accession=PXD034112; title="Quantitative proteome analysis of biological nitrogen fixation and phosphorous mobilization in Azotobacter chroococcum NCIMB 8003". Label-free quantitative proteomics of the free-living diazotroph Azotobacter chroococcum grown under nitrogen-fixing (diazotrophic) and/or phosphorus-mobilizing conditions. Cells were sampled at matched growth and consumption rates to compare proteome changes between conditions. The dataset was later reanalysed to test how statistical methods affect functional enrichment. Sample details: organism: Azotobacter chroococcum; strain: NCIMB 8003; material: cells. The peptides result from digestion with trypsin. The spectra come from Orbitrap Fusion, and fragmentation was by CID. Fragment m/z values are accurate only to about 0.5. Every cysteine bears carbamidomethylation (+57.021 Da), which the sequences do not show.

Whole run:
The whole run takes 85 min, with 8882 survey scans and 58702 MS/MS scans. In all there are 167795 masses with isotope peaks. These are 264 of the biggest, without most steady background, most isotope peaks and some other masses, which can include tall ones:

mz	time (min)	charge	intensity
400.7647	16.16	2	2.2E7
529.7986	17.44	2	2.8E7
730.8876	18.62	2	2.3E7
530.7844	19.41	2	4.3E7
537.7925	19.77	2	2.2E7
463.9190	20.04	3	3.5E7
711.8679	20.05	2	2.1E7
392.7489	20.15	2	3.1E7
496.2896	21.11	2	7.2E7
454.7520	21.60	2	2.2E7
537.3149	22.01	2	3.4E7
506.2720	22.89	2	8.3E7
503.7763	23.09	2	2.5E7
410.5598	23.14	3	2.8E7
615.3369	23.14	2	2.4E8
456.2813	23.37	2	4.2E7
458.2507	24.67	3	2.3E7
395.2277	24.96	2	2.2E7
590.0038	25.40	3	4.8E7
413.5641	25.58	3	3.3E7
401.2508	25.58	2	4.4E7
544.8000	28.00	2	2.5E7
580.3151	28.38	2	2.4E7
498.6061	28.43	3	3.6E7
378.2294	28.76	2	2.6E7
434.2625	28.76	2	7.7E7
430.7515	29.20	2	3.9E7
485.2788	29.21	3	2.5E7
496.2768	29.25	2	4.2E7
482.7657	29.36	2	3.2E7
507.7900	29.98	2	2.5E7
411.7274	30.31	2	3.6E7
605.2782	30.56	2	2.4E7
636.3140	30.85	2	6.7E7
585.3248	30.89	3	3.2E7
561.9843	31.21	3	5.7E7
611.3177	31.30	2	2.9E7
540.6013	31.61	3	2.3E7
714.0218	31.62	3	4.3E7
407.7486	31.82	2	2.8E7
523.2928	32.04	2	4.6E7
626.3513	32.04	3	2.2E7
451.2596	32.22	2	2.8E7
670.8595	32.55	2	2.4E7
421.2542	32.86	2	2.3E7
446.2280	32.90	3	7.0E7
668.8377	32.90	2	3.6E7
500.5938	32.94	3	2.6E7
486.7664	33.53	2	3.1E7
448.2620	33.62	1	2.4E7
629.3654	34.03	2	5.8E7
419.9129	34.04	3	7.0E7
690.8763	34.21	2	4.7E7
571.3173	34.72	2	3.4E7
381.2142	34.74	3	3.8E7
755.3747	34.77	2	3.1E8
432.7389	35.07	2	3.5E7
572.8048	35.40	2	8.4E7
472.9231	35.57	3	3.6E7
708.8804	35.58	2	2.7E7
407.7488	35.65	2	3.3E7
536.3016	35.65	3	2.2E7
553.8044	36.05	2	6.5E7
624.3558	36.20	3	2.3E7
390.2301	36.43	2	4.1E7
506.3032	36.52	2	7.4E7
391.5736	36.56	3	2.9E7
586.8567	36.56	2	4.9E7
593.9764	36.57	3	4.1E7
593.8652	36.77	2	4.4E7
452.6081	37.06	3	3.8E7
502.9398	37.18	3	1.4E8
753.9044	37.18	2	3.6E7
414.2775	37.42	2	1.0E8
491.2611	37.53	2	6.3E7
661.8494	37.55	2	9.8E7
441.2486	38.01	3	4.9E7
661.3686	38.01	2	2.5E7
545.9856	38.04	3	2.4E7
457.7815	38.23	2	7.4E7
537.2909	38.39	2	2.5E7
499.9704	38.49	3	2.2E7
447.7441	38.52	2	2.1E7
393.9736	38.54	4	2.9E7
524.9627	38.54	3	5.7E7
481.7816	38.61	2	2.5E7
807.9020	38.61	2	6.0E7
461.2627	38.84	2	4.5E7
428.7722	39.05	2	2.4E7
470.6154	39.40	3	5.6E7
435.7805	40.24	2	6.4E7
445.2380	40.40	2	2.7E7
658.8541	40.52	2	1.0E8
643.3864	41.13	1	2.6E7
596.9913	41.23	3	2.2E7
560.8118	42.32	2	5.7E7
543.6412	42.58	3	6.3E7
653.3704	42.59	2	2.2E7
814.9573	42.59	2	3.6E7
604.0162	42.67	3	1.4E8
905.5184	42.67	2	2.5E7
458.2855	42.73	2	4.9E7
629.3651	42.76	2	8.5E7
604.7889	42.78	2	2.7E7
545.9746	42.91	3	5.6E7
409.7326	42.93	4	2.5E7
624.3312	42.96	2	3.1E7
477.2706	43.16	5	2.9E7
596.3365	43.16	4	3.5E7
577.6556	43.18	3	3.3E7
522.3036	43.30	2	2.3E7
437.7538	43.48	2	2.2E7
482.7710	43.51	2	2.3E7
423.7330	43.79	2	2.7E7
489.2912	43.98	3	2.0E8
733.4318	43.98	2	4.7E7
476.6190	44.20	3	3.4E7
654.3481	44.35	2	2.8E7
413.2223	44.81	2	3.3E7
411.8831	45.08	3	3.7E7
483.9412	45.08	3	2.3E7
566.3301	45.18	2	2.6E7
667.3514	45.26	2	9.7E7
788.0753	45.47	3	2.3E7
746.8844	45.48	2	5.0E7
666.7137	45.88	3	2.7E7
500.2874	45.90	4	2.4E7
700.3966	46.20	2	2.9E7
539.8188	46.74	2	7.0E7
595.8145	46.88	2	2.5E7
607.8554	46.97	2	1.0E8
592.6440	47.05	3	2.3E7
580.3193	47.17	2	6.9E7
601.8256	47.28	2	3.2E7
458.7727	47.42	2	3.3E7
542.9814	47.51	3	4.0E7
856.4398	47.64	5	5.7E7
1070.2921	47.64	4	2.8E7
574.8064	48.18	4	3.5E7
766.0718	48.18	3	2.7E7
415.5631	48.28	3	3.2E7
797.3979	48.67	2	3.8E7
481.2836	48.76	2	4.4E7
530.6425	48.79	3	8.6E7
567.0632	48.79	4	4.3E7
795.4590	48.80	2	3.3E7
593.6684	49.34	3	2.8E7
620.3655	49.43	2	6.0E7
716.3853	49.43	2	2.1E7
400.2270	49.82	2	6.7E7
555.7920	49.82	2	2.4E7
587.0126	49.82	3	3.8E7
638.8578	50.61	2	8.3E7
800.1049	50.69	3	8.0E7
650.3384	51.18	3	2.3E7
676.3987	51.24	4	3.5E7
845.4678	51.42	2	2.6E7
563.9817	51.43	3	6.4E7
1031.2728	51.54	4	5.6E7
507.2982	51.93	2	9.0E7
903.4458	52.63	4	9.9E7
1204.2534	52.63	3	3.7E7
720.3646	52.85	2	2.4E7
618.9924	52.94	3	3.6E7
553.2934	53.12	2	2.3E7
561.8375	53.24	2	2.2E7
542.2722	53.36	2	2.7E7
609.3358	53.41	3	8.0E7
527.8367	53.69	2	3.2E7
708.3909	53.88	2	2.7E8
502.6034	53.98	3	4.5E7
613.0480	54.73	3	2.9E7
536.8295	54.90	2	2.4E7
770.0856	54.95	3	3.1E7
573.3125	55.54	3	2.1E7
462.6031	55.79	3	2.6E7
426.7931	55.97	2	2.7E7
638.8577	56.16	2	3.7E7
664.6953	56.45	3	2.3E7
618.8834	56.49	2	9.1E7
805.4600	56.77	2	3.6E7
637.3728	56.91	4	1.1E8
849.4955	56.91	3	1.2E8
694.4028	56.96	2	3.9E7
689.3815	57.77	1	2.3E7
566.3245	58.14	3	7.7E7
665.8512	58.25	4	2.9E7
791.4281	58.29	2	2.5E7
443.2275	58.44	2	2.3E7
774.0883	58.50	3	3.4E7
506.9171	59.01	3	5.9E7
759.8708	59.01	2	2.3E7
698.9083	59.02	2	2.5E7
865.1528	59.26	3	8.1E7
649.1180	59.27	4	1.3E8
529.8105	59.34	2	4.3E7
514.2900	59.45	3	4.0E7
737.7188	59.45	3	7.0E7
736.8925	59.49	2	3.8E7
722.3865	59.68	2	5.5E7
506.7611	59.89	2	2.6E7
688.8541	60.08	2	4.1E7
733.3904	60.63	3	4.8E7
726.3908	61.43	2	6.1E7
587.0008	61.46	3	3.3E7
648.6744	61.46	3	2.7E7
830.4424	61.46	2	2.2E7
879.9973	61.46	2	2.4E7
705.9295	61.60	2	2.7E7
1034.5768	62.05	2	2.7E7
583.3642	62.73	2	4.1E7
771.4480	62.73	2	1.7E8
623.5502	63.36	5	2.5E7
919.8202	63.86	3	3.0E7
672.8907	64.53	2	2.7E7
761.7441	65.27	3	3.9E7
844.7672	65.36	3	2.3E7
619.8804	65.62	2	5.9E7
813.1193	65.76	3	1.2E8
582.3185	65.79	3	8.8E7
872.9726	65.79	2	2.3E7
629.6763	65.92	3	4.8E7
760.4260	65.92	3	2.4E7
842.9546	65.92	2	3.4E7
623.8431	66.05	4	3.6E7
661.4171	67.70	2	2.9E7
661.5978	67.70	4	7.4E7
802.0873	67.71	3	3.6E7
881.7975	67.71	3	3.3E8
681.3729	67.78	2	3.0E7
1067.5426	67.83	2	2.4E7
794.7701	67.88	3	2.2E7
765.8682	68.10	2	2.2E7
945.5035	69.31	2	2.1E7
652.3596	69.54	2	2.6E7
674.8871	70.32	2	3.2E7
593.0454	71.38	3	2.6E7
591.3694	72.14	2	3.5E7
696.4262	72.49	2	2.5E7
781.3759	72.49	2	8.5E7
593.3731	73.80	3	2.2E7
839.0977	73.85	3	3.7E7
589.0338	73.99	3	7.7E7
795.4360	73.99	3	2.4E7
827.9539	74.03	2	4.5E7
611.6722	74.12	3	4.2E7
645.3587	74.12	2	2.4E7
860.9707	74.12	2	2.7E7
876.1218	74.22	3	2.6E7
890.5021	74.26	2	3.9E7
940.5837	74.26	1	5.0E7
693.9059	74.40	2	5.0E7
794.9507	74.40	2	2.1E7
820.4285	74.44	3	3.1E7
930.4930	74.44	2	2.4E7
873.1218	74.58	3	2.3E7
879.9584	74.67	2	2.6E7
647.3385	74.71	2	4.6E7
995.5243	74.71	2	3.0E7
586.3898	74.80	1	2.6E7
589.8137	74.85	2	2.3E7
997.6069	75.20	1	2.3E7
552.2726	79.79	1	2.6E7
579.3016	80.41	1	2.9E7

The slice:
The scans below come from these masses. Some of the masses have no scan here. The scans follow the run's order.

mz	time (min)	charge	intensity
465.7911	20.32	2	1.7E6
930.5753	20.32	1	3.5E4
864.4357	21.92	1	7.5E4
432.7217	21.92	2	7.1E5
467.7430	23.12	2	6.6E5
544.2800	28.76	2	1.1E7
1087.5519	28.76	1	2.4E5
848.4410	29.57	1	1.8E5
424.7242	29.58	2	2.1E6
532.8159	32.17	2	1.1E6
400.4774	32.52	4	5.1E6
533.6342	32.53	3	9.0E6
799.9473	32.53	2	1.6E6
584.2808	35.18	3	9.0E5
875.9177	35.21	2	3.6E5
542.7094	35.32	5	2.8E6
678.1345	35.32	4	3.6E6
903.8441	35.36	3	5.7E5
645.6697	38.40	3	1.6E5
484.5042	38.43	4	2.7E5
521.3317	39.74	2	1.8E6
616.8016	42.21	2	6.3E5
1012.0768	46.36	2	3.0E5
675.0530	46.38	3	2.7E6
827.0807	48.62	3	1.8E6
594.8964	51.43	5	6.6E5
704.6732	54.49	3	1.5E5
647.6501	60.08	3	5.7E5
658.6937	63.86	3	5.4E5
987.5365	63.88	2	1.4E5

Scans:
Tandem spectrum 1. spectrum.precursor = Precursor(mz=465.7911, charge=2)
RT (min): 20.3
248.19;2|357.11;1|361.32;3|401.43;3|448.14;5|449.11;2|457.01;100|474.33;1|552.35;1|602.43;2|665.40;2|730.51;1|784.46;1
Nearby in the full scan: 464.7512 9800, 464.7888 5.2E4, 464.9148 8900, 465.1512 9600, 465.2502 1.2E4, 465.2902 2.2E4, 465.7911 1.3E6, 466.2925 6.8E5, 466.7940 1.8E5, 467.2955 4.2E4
Peak labels:
248.19 y(2)
361.32 y(3)
401.43 y(7)++
457.01 precursor-H2O++
552.35 b(5)-H2O
602.43 y(5)
665.40 b(6)-H2O
Peptide: EAQKILTK
Est. probability: 99%

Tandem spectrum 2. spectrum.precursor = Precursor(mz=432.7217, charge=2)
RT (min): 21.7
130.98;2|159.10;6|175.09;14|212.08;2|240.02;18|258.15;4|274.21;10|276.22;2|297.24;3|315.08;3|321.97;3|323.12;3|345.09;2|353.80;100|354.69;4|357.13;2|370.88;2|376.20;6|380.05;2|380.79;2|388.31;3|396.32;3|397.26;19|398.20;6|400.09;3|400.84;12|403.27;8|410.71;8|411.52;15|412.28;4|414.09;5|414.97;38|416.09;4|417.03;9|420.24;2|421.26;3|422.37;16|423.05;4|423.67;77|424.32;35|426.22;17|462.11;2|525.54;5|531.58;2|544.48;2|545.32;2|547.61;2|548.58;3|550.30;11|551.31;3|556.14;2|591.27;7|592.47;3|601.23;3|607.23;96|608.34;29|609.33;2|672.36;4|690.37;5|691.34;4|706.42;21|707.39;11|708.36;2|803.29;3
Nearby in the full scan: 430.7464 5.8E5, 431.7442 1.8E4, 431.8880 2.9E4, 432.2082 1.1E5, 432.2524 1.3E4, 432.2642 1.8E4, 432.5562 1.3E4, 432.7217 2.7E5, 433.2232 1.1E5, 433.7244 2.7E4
Peak labels:
159.10 b(2)
175.09 y(1)
240.02 b(3)-H2O
258.15 b(3)
274.21 y(2)
297.24 b(4)-H2O
353.80 y(6)++
397.26 y(7)++
403.27 y(3)
423.67 precursor-H2O++
550.30 y(4)
551.31 y(4) M+1
591.27 b(6)
607.23 y(5)
608.34 y(5) M+1
672.36 b(7)-H2O
690.37 b(7)
706.42 y(6)
707.39 y(6) M+1
Peptide: ASVGM[+15.9949]EVR
Est. probability: 99%

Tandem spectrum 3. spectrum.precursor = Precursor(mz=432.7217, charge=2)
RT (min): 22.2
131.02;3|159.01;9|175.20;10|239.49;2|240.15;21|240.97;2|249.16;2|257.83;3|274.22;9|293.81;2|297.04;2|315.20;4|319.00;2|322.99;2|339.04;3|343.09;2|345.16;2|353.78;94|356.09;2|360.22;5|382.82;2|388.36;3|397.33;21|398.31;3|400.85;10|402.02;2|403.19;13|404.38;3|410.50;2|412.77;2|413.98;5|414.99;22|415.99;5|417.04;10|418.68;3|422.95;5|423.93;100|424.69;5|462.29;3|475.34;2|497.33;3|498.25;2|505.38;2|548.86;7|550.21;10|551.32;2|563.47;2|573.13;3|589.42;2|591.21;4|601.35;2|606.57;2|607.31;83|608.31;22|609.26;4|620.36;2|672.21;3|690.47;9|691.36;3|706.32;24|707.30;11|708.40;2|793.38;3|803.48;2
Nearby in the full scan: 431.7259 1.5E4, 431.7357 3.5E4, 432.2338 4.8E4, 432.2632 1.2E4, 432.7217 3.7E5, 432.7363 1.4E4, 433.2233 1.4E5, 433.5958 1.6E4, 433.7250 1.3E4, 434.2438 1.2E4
The same precursor as scan 2. The peaks in common include scan 2's y(1), y(2), y(3), y(4), y(5), y(6), y(6)++ and y(7)++.
Peak labels:
131.02 a(2)
159.01 b(2)
175.20 y(1)
240.15 b(3)-H2O
274.22 y(2)
315.20 b(4)
353.78 y(6)++
397.33 y(7)++
403.19 y(3)
404.38 y(3) M+1
423.93 precursor-H2O++
462.29 b(5)
550.21 y(4)
551.32 y(4) M+1
573.13 b(6)-H2O
591.21 b(6)
607.31 y(5)
608.31 y(5) M+1
672.21 b(7)-H2O
706.32 y(6)
707.30 y(6) M+1
793.38 y(7)
Peptide: ASVGM[+15.9949]EVR
Est. probability: 99%

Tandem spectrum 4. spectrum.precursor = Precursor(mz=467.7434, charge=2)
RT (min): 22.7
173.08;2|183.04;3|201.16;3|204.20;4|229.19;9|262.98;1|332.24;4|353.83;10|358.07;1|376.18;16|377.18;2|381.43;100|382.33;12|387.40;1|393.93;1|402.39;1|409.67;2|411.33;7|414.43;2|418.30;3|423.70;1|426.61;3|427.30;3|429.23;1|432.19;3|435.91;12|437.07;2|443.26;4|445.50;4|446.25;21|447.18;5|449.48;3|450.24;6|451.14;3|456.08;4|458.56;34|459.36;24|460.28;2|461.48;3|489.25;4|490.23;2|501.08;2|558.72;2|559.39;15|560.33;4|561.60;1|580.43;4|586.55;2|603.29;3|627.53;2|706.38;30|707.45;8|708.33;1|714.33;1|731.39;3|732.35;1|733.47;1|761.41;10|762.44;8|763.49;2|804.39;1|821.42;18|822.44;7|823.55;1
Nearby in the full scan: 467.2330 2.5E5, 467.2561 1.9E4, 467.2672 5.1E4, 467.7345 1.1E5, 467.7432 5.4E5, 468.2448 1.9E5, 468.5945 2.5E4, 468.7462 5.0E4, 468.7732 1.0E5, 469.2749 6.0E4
Peak labels:
201.16 a(2)
204.20 y(2)
229.19 b(2)
332.24 y(3)
353.83 y(6)++
376.18 b(3)
377.18 b(3) M+1
411.33 y(7)++
446.25 y(4)
447.18 y(4) M+1
458.56 precursor-H2O++
489.25 b(4)
490.23 b(4) M+1
559.39 y(5)
560.33 y(5) M+1
603.29 b(5)
706.38 y(6)
707.45 y(6) M+1
731.39 b(6)
732.35 b(6) M+1
821.42 y(7)
822.44 y(7) M+1
Peptide: IDM[+15.9949]INQGK
Est. probability: 99%

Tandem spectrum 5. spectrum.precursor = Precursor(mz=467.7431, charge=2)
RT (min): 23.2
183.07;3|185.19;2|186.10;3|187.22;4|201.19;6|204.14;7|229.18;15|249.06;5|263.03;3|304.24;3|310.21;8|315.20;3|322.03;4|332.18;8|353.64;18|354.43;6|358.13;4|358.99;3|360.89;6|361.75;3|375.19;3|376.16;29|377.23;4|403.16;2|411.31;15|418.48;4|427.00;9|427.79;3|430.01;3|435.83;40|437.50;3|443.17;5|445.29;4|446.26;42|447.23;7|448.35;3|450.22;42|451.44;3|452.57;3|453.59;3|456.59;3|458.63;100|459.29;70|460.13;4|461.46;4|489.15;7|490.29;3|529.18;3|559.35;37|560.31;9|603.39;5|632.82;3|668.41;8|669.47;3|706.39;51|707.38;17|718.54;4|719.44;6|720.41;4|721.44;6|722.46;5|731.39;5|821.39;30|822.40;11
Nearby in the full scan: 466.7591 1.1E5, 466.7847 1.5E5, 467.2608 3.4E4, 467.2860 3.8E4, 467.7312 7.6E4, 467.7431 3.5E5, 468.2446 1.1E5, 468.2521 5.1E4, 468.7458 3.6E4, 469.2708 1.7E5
The same precursor as scan 4. The peaks in common include that scan's y(2), y(3), y(4), y(5), y(6), y(6)++, y(7) and y(7)++.
Peak labels:
186.10 y(2)-H2O
201.19 a(2)
204.14 y(2)
229.18 b(2)
315.20 y(3)-NH3
332.18 y(3)
353.64 y(6)++
358.13 b(3)-H2O
376.16 b(3)
377.23 b(3) M+1
411.31 y(7)++
446.26 y(4)
447.23 y(4) M+1
458.63 precursor-H2O++
489.15 b(4)
490.29 b(4) M+1
559.35 y(5)
560.31 y(5) M+1
603.39 b(5)
706.39 y(6)
707.38 y(6) M+1
731.39 b(6)
821.39 y(7)
822.40 y(7) M+1
Peptide: IDM[+15.9949]INQGK
Est. probability: 99%

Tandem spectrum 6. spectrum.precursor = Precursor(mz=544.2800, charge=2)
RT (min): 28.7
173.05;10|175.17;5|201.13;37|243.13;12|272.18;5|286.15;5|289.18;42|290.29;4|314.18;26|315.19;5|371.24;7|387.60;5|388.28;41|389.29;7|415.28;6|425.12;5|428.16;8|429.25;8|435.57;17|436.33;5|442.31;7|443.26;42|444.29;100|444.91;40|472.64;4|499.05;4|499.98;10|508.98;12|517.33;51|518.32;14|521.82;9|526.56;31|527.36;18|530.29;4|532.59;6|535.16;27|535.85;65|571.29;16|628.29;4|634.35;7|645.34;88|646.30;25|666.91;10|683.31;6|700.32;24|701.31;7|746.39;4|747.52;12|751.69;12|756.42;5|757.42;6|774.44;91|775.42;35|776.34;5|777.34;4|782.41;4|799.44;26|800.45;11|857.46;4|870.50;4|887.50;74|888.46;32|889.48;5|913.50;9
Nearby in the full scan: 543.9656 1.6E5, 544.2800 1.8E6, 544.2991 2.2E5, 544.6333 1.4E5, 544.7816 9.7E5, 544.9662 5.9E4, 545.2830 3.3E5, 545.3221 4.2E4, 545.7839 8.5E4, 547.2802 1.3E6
Peak labels:
173.05 a(2)
175.17 y(1)
201.13 b(2)
272.18 y(2)-NH3
286.15 a(3)
289.18 y(2)
314.18 b(3)
371.24 y(3)-NH3
388.28 y(3)
389.29 y(3) M+1
415.28 a(4)
443.26 b(4)
444.29 y(7)++
499.98 y(8)-H2O++
508.98 y(8)++
517.33 y(4)
518.32 y(4) M+1
535.16 precursor-H2O++
571.29 b(5)
628.29 y(5)-NH3
645.34 y(5)
646.30 y(5) M+1
683.31 b(6)-NH3
700.32 b(6)
701.31 b(6) M+1
756.42 y(6)-H2O
757.42 y(6)-NH3
774.44 y(6)
775.42 y(6) M+1
782.41 b(7)-NH3
799.44 b(7)
800.45 b(7) M+1
870.50 y(7)-NH3
887.50 y(7)
888.46 y(7) M+1
913.50 b(8)
Peptide: AEIEQEVNR
Est. probability: 99%

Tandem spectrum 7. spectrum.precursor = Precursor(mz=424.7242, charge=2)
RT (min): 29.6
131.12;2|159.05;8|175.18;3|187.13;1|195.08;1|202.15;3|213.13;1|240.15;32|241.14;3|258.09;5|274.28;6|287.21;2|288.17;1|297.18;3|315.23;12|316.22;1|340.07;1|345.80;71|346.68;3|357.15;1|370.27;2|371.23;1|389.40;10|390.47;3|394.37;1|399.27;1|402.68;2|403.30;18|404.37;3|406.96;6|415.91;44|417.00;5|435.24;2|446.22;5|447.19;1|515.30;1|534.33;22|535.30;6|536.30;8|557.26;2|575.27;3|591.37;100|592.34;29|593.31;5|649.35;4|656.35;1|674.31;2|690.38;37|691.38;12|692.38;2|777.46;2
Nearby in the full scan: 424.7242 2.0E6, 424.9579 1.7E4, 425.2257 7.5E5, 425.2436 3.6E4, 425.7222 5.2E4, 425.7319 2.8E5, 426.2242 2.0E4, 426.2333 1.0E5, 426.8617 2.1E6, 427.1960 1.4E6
Relative to scan 2, this peptide measures about 16.00 Da lighter. The peaks in common include that scan's b(2), b(3), y(1), y(2) and y(3). Moved by the same mass, divided by the ion's charge: scan 2's b(6) to 575.27, y(4) to 534.33, y(5) to 591.37, y(6) to 690.38, y(6)++ to 345.80.
Peak labels:
159.05 b(2)
175.18 y(1)
240.15 b(3)-H2O
258.09 b(3)
274.28 y(2)
297.18 b(4)-H2O
315.23 b(4)
345.80 y(6)++
389.40 y(7)++
403.30 y(3)
404.37 y(3) M+1
415.91 precursor-H2O++
446.22 b(5)
447.19 b(5) M+1
534.33 y(4)
535.30 y(4) M+1
557.26 b(6)-H2O
575.27 b(6)
591.37 y(5)
592.34 y(5) M+1
690.38 y(6)
691.38 y(6) M+1
Peptide: ASVGMEVR
Est. probability: 99%

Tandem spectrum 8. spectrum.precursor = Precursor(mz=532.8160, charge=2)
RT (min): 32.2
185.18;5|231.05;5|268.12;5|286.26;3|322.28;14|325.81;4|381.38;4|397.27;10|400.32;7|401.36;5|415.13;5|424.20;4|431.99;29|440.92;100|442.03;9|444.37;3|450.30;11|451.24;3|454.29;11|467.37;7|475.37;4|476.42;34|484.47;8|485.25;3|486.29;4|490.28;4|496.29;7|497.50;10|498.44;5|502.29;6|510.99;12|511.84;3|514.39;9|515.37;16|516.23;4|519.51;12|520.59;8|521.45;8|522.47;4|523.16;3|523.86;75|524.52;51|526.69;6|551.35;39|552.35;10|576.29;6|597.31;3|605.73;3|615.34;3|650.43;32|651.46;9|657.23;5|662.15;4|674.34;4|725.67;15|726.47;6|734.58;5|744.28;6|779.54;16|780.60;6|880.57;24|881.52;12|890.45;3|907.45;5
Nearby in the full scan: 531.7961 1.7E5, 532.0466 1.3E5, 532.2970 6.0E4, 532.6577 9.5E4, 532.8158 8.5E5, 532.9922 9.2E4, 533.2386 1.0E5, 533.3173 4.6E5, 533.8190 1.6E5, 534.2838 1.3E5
Peak labels:
185.18 b(2)
286.26 b(3)
322.28 y(2)
325.81 y(5)++
397.27 b(4)-H2O
431.99 y(7)-H2O++
440.92 y(7)++
450.30 y(3)
451.24 y(3) M+1
476.42 y(8)++
496.29 b(5)-H2O
514.39 b(5)
523.86 precursor-H2O++
551.35 y(4)
552.35 y(4) M+1
597.31 b(6)-H2O
615.34 b(6)
650.43 y(5)
651.46 y(5) M+1
779.54 y(6)
780.60 y(6) M+1
880.57 y(7)
881.52 y(7) M+1
Peptide: LATEVTKFR
Est. probability: 99%

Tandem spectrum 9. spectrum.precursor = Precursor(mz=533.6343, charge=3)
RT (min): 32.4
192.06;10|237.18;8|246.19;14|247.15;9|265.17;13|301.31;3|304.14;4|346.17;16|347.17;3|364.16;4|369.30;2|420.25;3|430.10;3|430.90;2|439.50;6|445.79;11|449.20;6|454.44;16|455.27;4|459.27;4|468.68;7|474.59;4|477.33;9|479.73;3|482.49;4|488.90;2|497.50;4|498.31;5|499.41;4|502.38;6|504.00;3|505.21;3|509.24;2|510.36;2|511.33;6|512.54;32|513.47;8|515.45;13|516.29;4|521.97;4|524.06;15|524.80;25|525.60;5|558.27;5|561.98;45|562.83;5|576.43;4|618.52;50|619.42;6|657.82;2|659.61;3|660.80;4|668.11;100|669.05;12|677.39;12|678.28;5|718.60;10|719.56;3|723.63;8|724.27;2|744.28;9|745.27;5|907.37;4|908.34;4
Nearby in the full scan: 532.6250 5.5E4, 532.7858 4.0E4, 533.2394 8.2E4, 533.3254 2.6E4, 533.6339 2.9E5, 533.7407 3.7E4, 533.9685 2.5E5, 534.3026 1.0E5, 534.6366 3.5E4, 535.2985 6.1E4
Peak labels:
237.18 a(2)
246.19 y(2)
265.17 b(2)
346.17 b(3)-H2O
364.16 b(3)
420.25 y(7)++
445.79 y(12)+++
459.27 b(4)-H2O
477.33 b(4)
512.54 y(9)++
561.98 y(10)++
576.43 b(5)
618.52 y(11)++
668.11 y(12)++
677.39 b(12)++
718.60 y(13)++
Peptide: YTVLVSPHVNKDAR
Est. probability: 99%

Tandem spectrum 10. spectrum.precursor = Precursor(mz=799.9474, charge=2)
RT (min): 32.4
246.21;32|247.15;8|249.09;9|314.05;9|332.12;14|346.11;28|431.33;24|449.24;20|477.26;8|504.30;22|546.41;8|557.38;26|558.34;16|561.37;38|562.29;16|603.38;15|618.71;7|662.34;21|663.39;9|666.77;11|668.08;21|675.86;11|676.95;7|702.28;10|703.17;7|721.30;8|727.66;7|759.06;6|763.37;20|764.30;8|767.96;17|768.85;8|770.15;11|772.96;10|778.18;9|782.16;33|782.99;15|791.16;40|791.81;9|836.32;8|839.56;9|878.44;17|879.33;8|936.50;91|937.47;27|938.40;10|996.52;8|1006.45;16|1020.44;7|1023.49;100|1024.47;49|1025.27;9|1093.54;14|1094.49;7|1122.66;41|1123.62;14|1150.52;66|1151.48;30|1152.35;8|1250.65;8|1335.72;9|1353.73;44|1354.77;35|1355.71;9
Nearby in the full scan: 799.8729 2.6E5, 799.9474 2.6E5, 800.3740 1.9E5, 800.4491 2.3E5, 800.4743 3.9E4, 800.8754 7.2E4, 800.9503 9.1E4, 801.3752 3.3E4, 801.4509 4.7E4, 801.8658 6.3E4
The same neutral mass as scan 9, in a different charge state and at about the same time. Shared peaks include that scan's b(4), y(2), y(11)++ and y(12)++.
Peak labels:
246.21 y(2)
346.11 b(3)-H2O
449.24 a(4)
477.26 b(4)
603.38 y(5)
618.71 y(11)++
663.39 b(6)
668.08 y(12)++
702.28 y(6)
791.16 precursor-H2O++
839.56 y(7)
936.50 y(8)
937.47 y(8) M+1
996.52 b(9)
1023.49 y(9)
1024.47 y(9) M+1
1093.54 b(10)-NH3
1094.49 b(10)-NH3 M+1
1122.66 y(10)
1123.62 y(10) M+1
1335.72 b(12)-H2O
1353.73 b(12)
1354.77 b(12) M+1
Peptide: YTVLVSPHVNKDAR
Est. probability: 99%

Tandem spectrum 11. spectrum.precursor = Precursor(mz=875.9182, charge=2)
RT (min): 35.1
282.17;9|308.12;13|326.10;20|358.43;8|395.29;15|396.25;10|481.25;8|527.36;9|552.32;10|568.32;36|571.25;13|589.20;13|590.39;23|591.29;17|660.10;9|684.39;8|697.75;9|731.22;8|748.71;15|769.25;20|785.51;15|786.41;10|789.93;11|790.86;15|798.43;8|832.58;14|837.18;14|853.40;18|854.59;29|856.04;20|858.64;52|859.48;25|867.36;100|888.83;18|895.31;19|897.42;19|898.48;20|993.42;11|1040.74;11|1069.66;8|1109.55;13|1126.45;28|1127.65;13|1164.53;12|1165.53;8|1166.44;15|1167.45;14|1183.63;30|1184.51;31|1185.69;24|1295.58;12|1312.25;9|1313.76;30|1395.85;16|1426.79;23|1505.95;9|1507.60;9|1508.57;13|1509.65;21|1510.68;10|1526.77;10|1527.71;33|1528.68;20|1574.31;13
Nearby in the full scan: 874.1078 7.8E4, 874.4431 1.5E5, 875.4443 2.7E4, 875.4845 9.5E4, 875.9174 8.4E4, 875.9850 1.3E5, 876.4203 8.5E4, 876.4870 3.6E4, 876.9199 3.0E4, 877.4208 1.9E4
Peak labels:
308.12 b(3)-H2O
326.10 b(3)
358.43 y(3)
568.32 b(5)
571.25 y(5)
832.58 y(15)++
867.36 precursor-H2O++
897.42 y(7)
1069.66 y(9)
1109.55 y(10)-NH3
1126.45 y(10)
1127.65 y(10) M+1
1166.44 y(11)-NH3
1183.63 y(11)
1295.58 y(12)-NH3
1507.60 b(14)
1509.65 y(14)-NH3
1510.68 y(14)-NH3 M+1
1526.77 y(14)
Peptide: SHTIEGGGDYYNVNPK
Est. probability: 99%

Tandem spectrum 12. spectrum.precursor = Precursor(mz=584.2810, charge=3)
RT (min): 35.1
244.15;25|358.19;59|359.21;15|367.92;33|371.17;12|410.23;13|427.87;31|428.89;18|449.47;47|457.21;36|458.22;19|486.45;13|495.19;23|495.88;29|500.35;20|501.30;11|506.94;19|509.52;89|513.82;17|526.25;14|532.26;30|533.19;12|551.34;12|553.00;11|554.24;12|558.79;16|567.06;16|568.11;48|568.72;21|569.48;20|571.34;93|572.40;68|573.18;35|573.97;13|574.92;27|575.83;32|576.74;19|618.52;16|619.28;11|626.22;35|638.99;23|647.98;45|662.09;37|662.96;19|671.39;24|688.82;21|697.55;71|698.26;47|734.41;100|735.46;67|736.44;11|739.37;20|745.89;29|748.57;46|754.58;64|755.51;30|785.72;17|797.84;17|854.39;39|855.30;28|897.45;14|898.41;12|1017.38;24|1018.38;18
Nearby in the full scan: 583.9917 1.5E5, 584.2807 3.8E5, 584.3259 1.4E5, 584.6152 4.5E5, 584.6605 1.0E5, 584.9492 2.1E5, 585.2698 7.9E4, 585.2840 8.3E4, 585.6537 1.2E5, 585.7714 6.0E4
The same neutral mass as scan 11, at another charge and at about the same time. The peaks in common include scan 11's y(3), y(5) and y(7).
Peak labels:
244.15 y(2)
358.19 y(3)
359.21 y(3) M+1
367.92 y(6)++
427.87 b(9)++
449.47 y(7)++
457.21 y(4)
500.35 b(10)-H2O++
506.94 y(8)++
509.52 b(10)++
571.34 y(5)
638.99 b(12)-H2O++
647.98 b(12)++
697.55 b(13)++
734.41 y(6)
739.37 b(8)
754.58 b(14)++
854.39 b(9)
897.45 y(7)
1017.38 b(10)
1018.38 b(10) M+1
Peptide: SHTIEGGGDYYNVNPK
Est. probability: 99%

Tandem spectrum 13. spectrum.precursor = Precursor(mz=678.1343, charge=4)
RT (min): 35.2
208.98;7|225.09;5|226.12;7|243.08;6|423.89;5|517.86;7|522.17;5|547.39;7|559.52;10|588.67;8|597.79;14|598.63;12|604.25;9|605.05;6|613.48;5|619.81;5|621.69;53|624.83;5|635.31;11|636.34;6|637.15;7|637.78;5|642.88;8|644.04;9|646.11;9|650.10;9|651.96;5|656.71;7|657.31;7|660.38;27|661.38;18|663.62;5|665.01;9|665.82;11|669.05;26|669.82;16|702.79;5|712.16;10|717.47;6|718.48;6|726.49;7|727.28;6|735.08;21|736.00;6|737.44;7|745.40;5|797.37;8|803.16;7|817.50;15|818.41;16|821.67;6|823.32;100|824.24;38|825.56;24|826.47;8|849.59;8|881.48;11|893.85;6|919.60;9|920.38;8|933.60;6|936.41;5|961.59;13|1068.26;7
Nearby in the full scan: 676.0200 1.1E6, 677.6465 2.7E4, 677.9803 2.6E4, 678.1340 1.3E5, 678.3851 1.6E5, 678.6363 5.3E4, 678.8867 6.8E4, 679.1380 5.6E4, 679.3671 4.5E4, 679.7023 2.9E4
Peak labels:
225.09 b(2)-H2O
226.12 b(2)-NH3
243.08 b(2)
559.52 b(11)++
597.79 b(17)+++
604.25 y(6)
621.69 y(12)++
665.01 b(19)+++
712.16 y(21)+++
717.47 y(7)
735.08 b(14)++
797.37 y(15)++
818.41 y(8)
825.56 y(16)++
919.60 y(9)
Peptide: NKPHVNVGTIGHVDHGKTTLTAALTK
Est. probability: 99%

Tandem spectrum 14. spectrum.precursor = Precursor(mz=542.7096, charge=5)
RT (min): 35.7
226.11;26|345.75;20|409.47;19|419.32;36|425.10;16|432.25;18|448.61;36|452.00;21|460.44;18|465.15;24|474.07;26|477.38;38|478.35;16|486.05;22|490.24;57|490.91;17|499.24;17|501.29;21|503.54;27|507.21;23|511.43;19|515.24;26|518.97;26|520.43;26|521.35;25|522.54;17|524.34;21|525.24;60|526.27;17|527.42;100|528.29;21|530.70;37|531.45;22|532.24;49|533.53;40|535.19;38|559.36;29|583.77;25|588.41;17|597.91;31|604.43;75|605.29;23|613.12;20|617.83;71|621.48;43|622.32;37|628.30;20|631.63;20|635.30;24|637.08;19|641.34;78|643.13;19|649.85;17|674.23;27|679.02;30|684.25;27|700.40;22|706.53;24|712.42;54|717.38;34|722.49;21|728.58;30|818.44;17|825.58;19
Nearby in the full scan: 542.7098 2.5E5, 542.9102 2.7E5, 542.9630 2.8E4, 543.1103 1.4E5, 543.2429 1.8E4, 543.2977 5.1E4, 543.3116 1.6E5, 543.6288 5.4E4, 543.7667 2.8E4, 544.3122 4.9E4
The same neutral mass as scan 13, at another charge. Recurring here: that scan's b(17)+++, y(6), y(7), y(8), y(16)++ and y(21)+++.
Peak labels:
345.75 b(6)++
432.25 y(4)
477.38 b(4)
478.35 b(4) M+1
503.54 y(5)
559.36 b(5)-NH3 or b(11)++
597.91 b(17)+++
604.43 y(6)
605.29 y(6) M+1
641.34 y(19)+++
679.02 y(13)++
712.42 y(21)+++
717.38 y(7)
728.58 y(14)++
818.44 y(8)
825.58 y(16)++
Peptide: NKPHVNVGTIGHVDHGKTTLTAALTK
Est. probability: 99%

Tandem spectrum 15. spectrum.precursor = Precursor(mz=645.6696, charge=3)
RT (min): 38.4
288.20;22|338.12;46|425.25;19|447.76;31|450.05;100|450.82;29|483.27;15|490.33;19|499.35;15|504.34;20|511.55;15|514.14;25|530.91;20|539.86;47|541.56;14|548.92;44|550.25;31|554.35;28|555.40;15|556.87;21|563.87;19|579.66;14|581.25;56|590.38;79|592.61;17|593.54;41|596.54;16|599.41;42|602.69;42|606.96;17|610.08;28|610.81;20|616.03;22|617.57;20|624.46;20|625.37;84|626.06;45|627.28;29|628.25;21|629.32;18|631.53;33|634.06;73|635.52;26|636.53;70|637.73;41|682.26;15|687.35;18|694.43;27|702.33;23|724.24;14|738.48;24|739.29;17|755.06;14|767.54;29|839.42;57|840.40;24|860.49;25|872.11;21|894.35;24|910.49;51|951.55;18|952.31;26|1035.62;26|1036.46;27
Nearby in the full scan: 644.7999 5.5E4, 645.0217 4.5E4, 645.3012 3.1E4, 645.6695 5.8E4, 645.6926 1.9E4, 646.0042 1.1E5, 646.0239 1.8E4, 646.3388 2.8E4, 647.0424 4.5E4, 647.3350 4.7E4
Peak labels:
288.20 y(2)
425.25 y(3)
514.14 b(5)-H2O
548.92 b(10)++
550.25 b(15)+++
554.35 y(4)
581.25 y(10)++
599.41 b(11)++
602.69 y(16)+++
625.37 y(5)
702.33 y(12)++
738.48 y(6)
839.42 y(7)
840.40 y(7) M+1
872.11 b(16)-H2O++
910.49 y(8)
Peptide: ESGEESRHLATIAEHLR
Est. probability: 99%

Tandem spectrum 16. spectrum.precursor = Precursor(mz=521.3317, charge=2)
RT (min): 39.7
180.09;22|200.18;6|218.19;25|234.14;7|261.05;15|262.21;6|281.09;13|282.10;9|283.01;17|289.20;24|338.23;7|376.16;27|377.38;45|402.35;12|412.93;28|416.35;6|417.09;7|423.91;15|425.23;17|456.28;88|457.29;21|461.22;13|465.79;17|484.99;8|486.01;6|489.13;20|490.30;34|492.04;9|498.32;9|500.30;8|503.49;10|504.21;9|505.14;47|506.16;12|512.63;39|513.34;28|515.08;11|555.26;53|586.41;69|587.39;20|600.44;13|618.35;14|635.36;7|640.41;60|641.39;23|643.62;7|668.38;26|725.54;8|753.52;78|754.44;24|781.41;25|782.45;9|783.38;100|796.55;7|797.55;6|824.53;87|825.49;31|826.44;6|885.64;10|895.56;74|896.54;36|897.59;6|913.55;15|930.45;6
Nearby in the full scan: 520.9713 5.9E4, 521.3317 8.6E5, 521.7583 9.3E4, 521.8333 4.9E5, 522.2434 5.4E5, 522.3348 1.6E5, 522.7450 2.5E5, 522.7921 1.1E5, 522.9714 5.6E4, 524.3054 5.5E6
Peak labels:
200.18 y(2)-H2O
218.19 y(2)
289.20 y(3)
377.38 b(7)++
402.35 y(4)
412.93 b(8)++
456.28 b(4)
457.29 b(4) M+1
498.32 y(5)-NH3
512.63 precursor-H2O++
586.41 y(6)
587.39 y(6) M+1
640.41 b(6)
641.39 b(6) M+1
725.54 a(7)
753.52 b(7)
796.55 a(8)
824.53 b(8)
825.49 b(8) M+1
885.64 y(9)
895.56 b(9)
896.54 b(9) M+1
Peptide: RIADALLAAK
Est. probability: 99%

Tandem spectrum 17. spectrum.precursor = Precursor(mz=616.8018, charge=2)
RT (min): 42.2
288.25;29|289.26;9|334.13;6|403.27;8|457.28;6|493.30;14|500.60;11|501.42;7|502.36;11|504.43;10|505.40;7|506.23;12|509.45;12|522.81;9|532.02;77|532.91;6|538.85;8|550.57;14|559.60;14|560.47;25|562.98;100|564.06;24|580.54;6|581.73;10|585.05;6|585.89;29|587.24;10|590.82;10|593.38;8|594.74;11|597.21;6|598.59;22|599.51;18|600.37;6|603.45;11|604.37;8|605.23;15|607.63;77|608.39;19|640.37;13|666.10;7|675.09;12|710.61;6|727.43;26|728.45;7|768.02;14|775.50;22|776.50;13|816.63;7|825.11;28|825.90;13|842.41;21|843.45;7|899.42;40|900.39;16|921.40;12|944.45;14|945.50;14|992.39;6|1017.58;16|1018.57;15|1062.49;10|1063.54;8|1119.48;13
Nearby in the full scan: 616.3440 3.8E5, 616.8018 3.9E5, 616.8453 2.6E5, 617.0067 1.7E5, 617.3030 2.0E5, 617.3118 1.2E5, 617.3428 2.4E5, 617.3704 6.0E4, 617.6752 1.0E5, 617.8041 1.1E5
Peak labels:
334.13 b(3)
493.30 y(5)
506.23 b(5)
532.02 y(10)++
560.47 y(11)++
593.38 b(6)
607.63 precursor-H2O++
640.37 y(6)
727.43 y(7)
728.45 y(7) M+1
842.41 y(8)
843.45 y(8) M+1
899.42 y(9)
900.39 y(9) M+1
1062.49 y(10)
1063.54 y(10) M+1
1119.48 y(11)
Peptide: LGYGDSFGSTTK
Est. probability: 98%

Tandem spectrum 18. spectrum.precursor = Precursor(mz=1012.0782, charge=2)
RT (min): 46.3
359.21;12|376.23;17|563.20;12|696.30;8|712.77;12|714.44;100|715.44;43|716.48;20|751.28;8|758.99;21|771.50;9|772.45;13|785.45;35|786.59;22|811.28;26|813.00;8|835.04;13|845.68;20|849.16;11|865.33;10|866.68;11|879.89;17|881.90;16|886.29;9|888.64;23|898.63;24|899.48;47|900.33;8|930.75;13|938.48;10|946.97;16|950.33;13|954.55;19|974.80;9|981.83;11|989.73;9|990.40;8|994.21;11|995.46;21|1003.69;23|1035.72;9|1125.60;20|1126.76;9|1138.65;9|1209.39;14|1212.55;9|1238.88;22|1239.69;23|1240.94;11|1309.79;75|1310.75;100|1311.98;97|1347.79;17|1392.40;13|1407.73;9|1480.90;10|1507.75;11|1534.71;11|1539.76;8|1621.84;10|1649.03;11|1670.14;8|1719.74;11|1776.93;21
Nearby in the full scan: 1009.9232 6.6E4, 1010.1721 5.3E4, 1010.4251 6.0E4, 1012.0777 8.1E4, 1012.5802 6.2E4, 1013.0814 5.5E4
Peak labels:
359.21 y(3)-NH3
376.23 y(3)
714.44 y(6)
715.44 y(6) M+1
771.50 b(7)
785.45 y(7)
786.59 y(7) M+1
888.64 b(16)++
898.63 y(8)
899.48 b(8)
900.33 b(8) M+1
1125.60 b(10)
1126.76 b(10) M+1
1309.79 b(12)
1534.71 b(14)
Peptide: LLESTARQPELAPQLQTK
Est. probability: 90%

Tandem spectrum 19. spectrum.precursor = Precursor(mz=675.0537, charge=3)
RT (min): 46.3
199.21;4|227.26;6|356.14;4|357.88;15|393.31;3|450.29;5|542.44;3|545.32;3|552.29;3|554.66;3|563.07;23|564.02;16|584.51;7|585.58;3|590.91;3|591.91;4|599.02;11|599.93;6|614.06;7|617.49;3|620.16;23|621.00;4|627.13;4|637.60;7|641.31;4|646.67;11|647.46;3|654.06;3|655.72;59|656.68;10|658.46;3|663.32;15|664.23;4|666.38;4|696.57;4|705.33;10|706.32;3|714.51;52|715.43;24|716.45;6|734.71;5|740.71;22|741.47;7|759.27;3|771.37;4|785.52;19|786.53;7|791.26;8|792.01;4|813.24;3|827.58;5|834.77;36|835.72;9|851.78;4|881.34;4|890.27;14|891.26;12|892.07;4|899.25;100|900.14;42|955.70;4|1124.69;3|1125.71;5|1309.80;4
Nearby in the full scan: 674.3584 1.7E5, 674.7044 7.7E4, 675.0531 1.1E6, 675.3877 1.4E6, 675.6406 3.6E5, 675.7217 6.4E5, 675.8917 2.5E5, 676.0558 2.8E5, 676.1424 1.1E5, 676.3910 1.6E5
Same neutral mass as scan 18, at another charge and at about the same time. Recurring here: scan 18's b(7), b(10), b(12), y(6) and y(7).
Peak labels:
199.21 a(2)
227.26 b(2)
356.14 b(3)
357.88 y(6)++
393.31 y(7)++
563.07 y(10)++
617.49 y(5)
620.16 b(11)++
627.13 y(11)++
646.67 b(12)-H2O++
655.72 b(12)++
705.33 y(12)++
714.51 y(6)
715.43 y(6) M+1
740.71 y(13)++
771.37 b(7)
785.52 y(7)
786.53 y(7) M+1
791.26 y(14)++
834.77 y(15)++
890.27 y(16)-H2O++
899.25 y(16)++
955.70 y(17)++
1124.69 y(10)
1125.71 b(10)
1309.80 b(12)
Peptide: LLESTARQPELAPQLQTK
Est. probability: 99%

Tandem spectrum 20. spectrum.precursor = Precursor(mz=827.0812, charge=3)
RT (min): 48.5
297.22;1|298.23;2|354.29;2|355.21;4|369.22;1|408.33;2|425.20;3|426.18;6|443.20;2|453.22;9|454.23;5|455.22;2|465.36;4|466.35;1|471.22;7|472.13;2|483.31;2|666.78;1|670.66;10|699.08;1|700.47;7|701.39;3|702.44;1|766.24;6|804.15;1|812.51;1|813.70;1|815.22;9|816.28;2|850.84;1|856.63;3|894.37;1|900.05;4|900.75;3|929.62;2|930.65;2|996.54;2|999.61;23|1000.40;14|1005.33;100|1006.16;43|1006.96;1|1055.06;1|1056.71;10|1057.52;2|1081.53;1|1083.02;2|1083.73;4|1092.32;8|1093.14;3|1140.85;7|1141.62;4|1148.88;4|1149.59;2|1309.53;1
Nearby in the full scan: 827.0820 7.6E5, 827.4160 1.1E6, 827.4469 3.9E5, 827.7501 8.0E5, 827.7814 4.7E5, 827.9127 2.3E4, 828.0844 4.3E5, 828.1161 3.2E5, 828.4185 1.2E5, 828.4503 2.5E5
Peak labels:
355.21 b(4)-NH3
443.20 a(5)
453.22 b(5)-H2O
465.36 y(8)++
471.22 b(5)
472.13 b(5) M+1
670.66 y(19)+++
700.47 y(6)
701.39 y(6) M+1
856.63 y(16)++
900.05 y(17)++
1005.33 y(19)++
1056.71 b(12)
1057.52 b(12) M+1
1083.02 y(21)++
1140.85 y(22)++
Peptide: QADGVPLSGSGSYSEDTKPSVLER
Est. probability: 90%

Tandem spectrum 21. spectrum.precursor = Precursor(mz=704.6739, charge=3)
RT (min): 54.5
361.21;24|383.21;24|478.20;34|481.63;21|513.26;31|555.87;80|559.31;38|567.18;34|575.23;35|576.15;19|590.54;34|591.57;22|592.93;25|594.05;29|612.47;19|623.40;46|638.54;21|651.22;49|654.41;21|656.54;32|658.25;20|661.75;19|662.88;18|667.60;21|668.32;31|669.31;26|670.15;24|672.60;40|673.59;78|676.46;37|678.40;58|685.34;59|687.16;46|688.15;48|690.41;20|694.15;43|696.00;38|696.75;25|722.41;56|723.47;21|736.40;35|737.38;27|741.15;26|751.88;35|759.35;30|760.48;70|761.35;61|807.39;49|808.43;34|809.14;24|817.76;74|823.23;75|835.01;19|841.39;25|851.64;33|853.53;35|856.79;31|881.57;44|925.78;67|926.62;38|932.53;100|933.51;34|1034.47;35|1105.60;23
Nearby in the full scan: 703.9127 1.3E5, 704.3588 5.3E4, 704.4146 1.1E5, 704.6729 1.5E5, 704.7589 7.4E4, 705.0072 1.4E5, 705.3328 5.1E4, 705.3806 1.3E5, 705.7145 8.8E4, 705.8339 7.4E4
Peak labels:
559.31 y(5)
567.18 b(10)++
612.47 y(10)++
676.46 y(11)++
690.41 b(6)
696.00 b(12)++
722.41 y(6)
723.47 y(6) M+1
760.48 y(13)++
817.76 y(14)++
851.64 y(7)
925.78 y(16)++
Peptide: FDDTNPAKEDQEYIDAIK
Est. probability: 99%

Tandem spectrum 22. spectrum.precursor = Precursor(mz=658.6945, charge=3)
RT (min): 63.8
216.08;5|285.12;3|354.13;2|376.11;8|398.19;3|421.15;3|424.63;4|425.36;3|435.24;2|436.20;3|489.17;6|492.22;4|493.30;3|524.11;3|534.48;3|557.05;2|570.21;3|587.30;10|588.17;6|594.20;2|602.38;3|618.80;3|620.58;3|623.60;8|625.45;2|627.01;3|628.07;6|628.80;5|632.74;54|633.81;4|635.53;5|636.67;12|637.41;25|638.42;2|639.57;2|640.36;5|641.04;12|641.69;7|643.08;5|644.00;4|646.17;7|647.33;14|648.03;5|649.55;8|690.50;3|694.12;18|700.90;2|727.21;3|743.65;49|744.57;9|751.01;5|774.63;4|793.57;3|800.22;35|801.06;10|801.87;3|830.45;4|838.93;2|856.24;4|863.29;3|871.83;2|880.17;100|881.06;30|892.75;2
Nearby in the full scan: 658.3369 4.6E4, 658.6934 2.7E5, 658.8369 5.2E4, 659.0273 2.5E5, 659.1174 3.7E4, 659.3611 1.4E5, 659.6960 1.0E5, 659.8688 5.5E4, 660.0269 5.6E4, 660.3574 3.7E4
Peak labels:
376.11 b(3)
489.17 b(4)
587.30 y(16)+++
636.67 b(11)++
694.12 y(13)++
743.65 y(14)++
800.22 y(15)++
880.17 y(16)++
Peptide: SQCIVTMPLLEGVDGVKK
Est. probability: 90%

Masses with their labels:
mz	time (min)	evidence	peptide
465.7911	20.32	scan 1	EAQKILTK
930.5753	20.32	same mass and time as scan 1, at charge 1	EAQKILTK
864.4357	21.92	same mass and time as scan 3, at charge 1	ASVGM[+15.9949]EVR
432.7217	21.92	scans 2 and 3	ASVGM[+15.9949]EVR
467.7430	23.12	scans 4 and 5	IDM[+15.9949]INQGK
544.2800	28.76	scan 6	AEIEQEVNR
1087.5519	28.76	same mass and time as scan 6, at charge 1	AEIEQEVNR
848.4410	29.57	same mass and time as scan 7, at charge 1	ASVGMEVR
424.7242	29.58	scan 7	ASVGMEVR
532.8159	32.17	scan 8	LATEVTKFR
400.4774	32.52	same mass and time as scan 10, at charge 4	YTVLVSPHVNKDAR
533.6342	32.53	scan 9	YTVLVSPHVNKDAR
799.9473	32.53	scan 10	YTVLVSPHVNKDAR
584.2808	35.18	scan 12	SHTIEGGGDYYNVNPK
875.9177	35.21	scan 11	SHTIEGGGDYYNVNPK
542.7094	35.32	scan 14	NKPHVNVGTIGHVDHGKTTLTAALTK
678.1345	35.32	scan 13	NKPHVNVGTIGHVDHGKTTLTAALTK
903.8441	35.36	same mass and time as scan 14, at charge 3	NKPHVNVGTIGHVDHGKTTLTAALTK
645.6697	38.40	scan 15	ESGEESRHLATIAEHLR
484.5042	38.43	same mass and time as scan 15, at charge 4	ESGEESRHLATIAEHLR
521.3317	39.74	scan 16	RIADALLAAK
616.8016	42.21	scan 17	LGYGDSFGSTTK
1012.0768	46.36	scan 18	LLESTARQPELAPQLQTK
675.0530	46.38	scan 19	LLESTARQPELAPQLQTK
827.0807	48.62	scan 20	QADGVPLSGSGSYSEDTKPSVLER
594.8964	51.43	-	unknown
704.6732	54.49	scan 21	FDDTNPAKEDQEYIDAIK
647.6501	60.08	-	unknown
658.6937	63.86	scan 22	SQCIVTMPLLEGVDGVKK
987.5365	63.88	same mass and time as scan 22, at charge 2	SQCIVTMPLLEGVDGVKK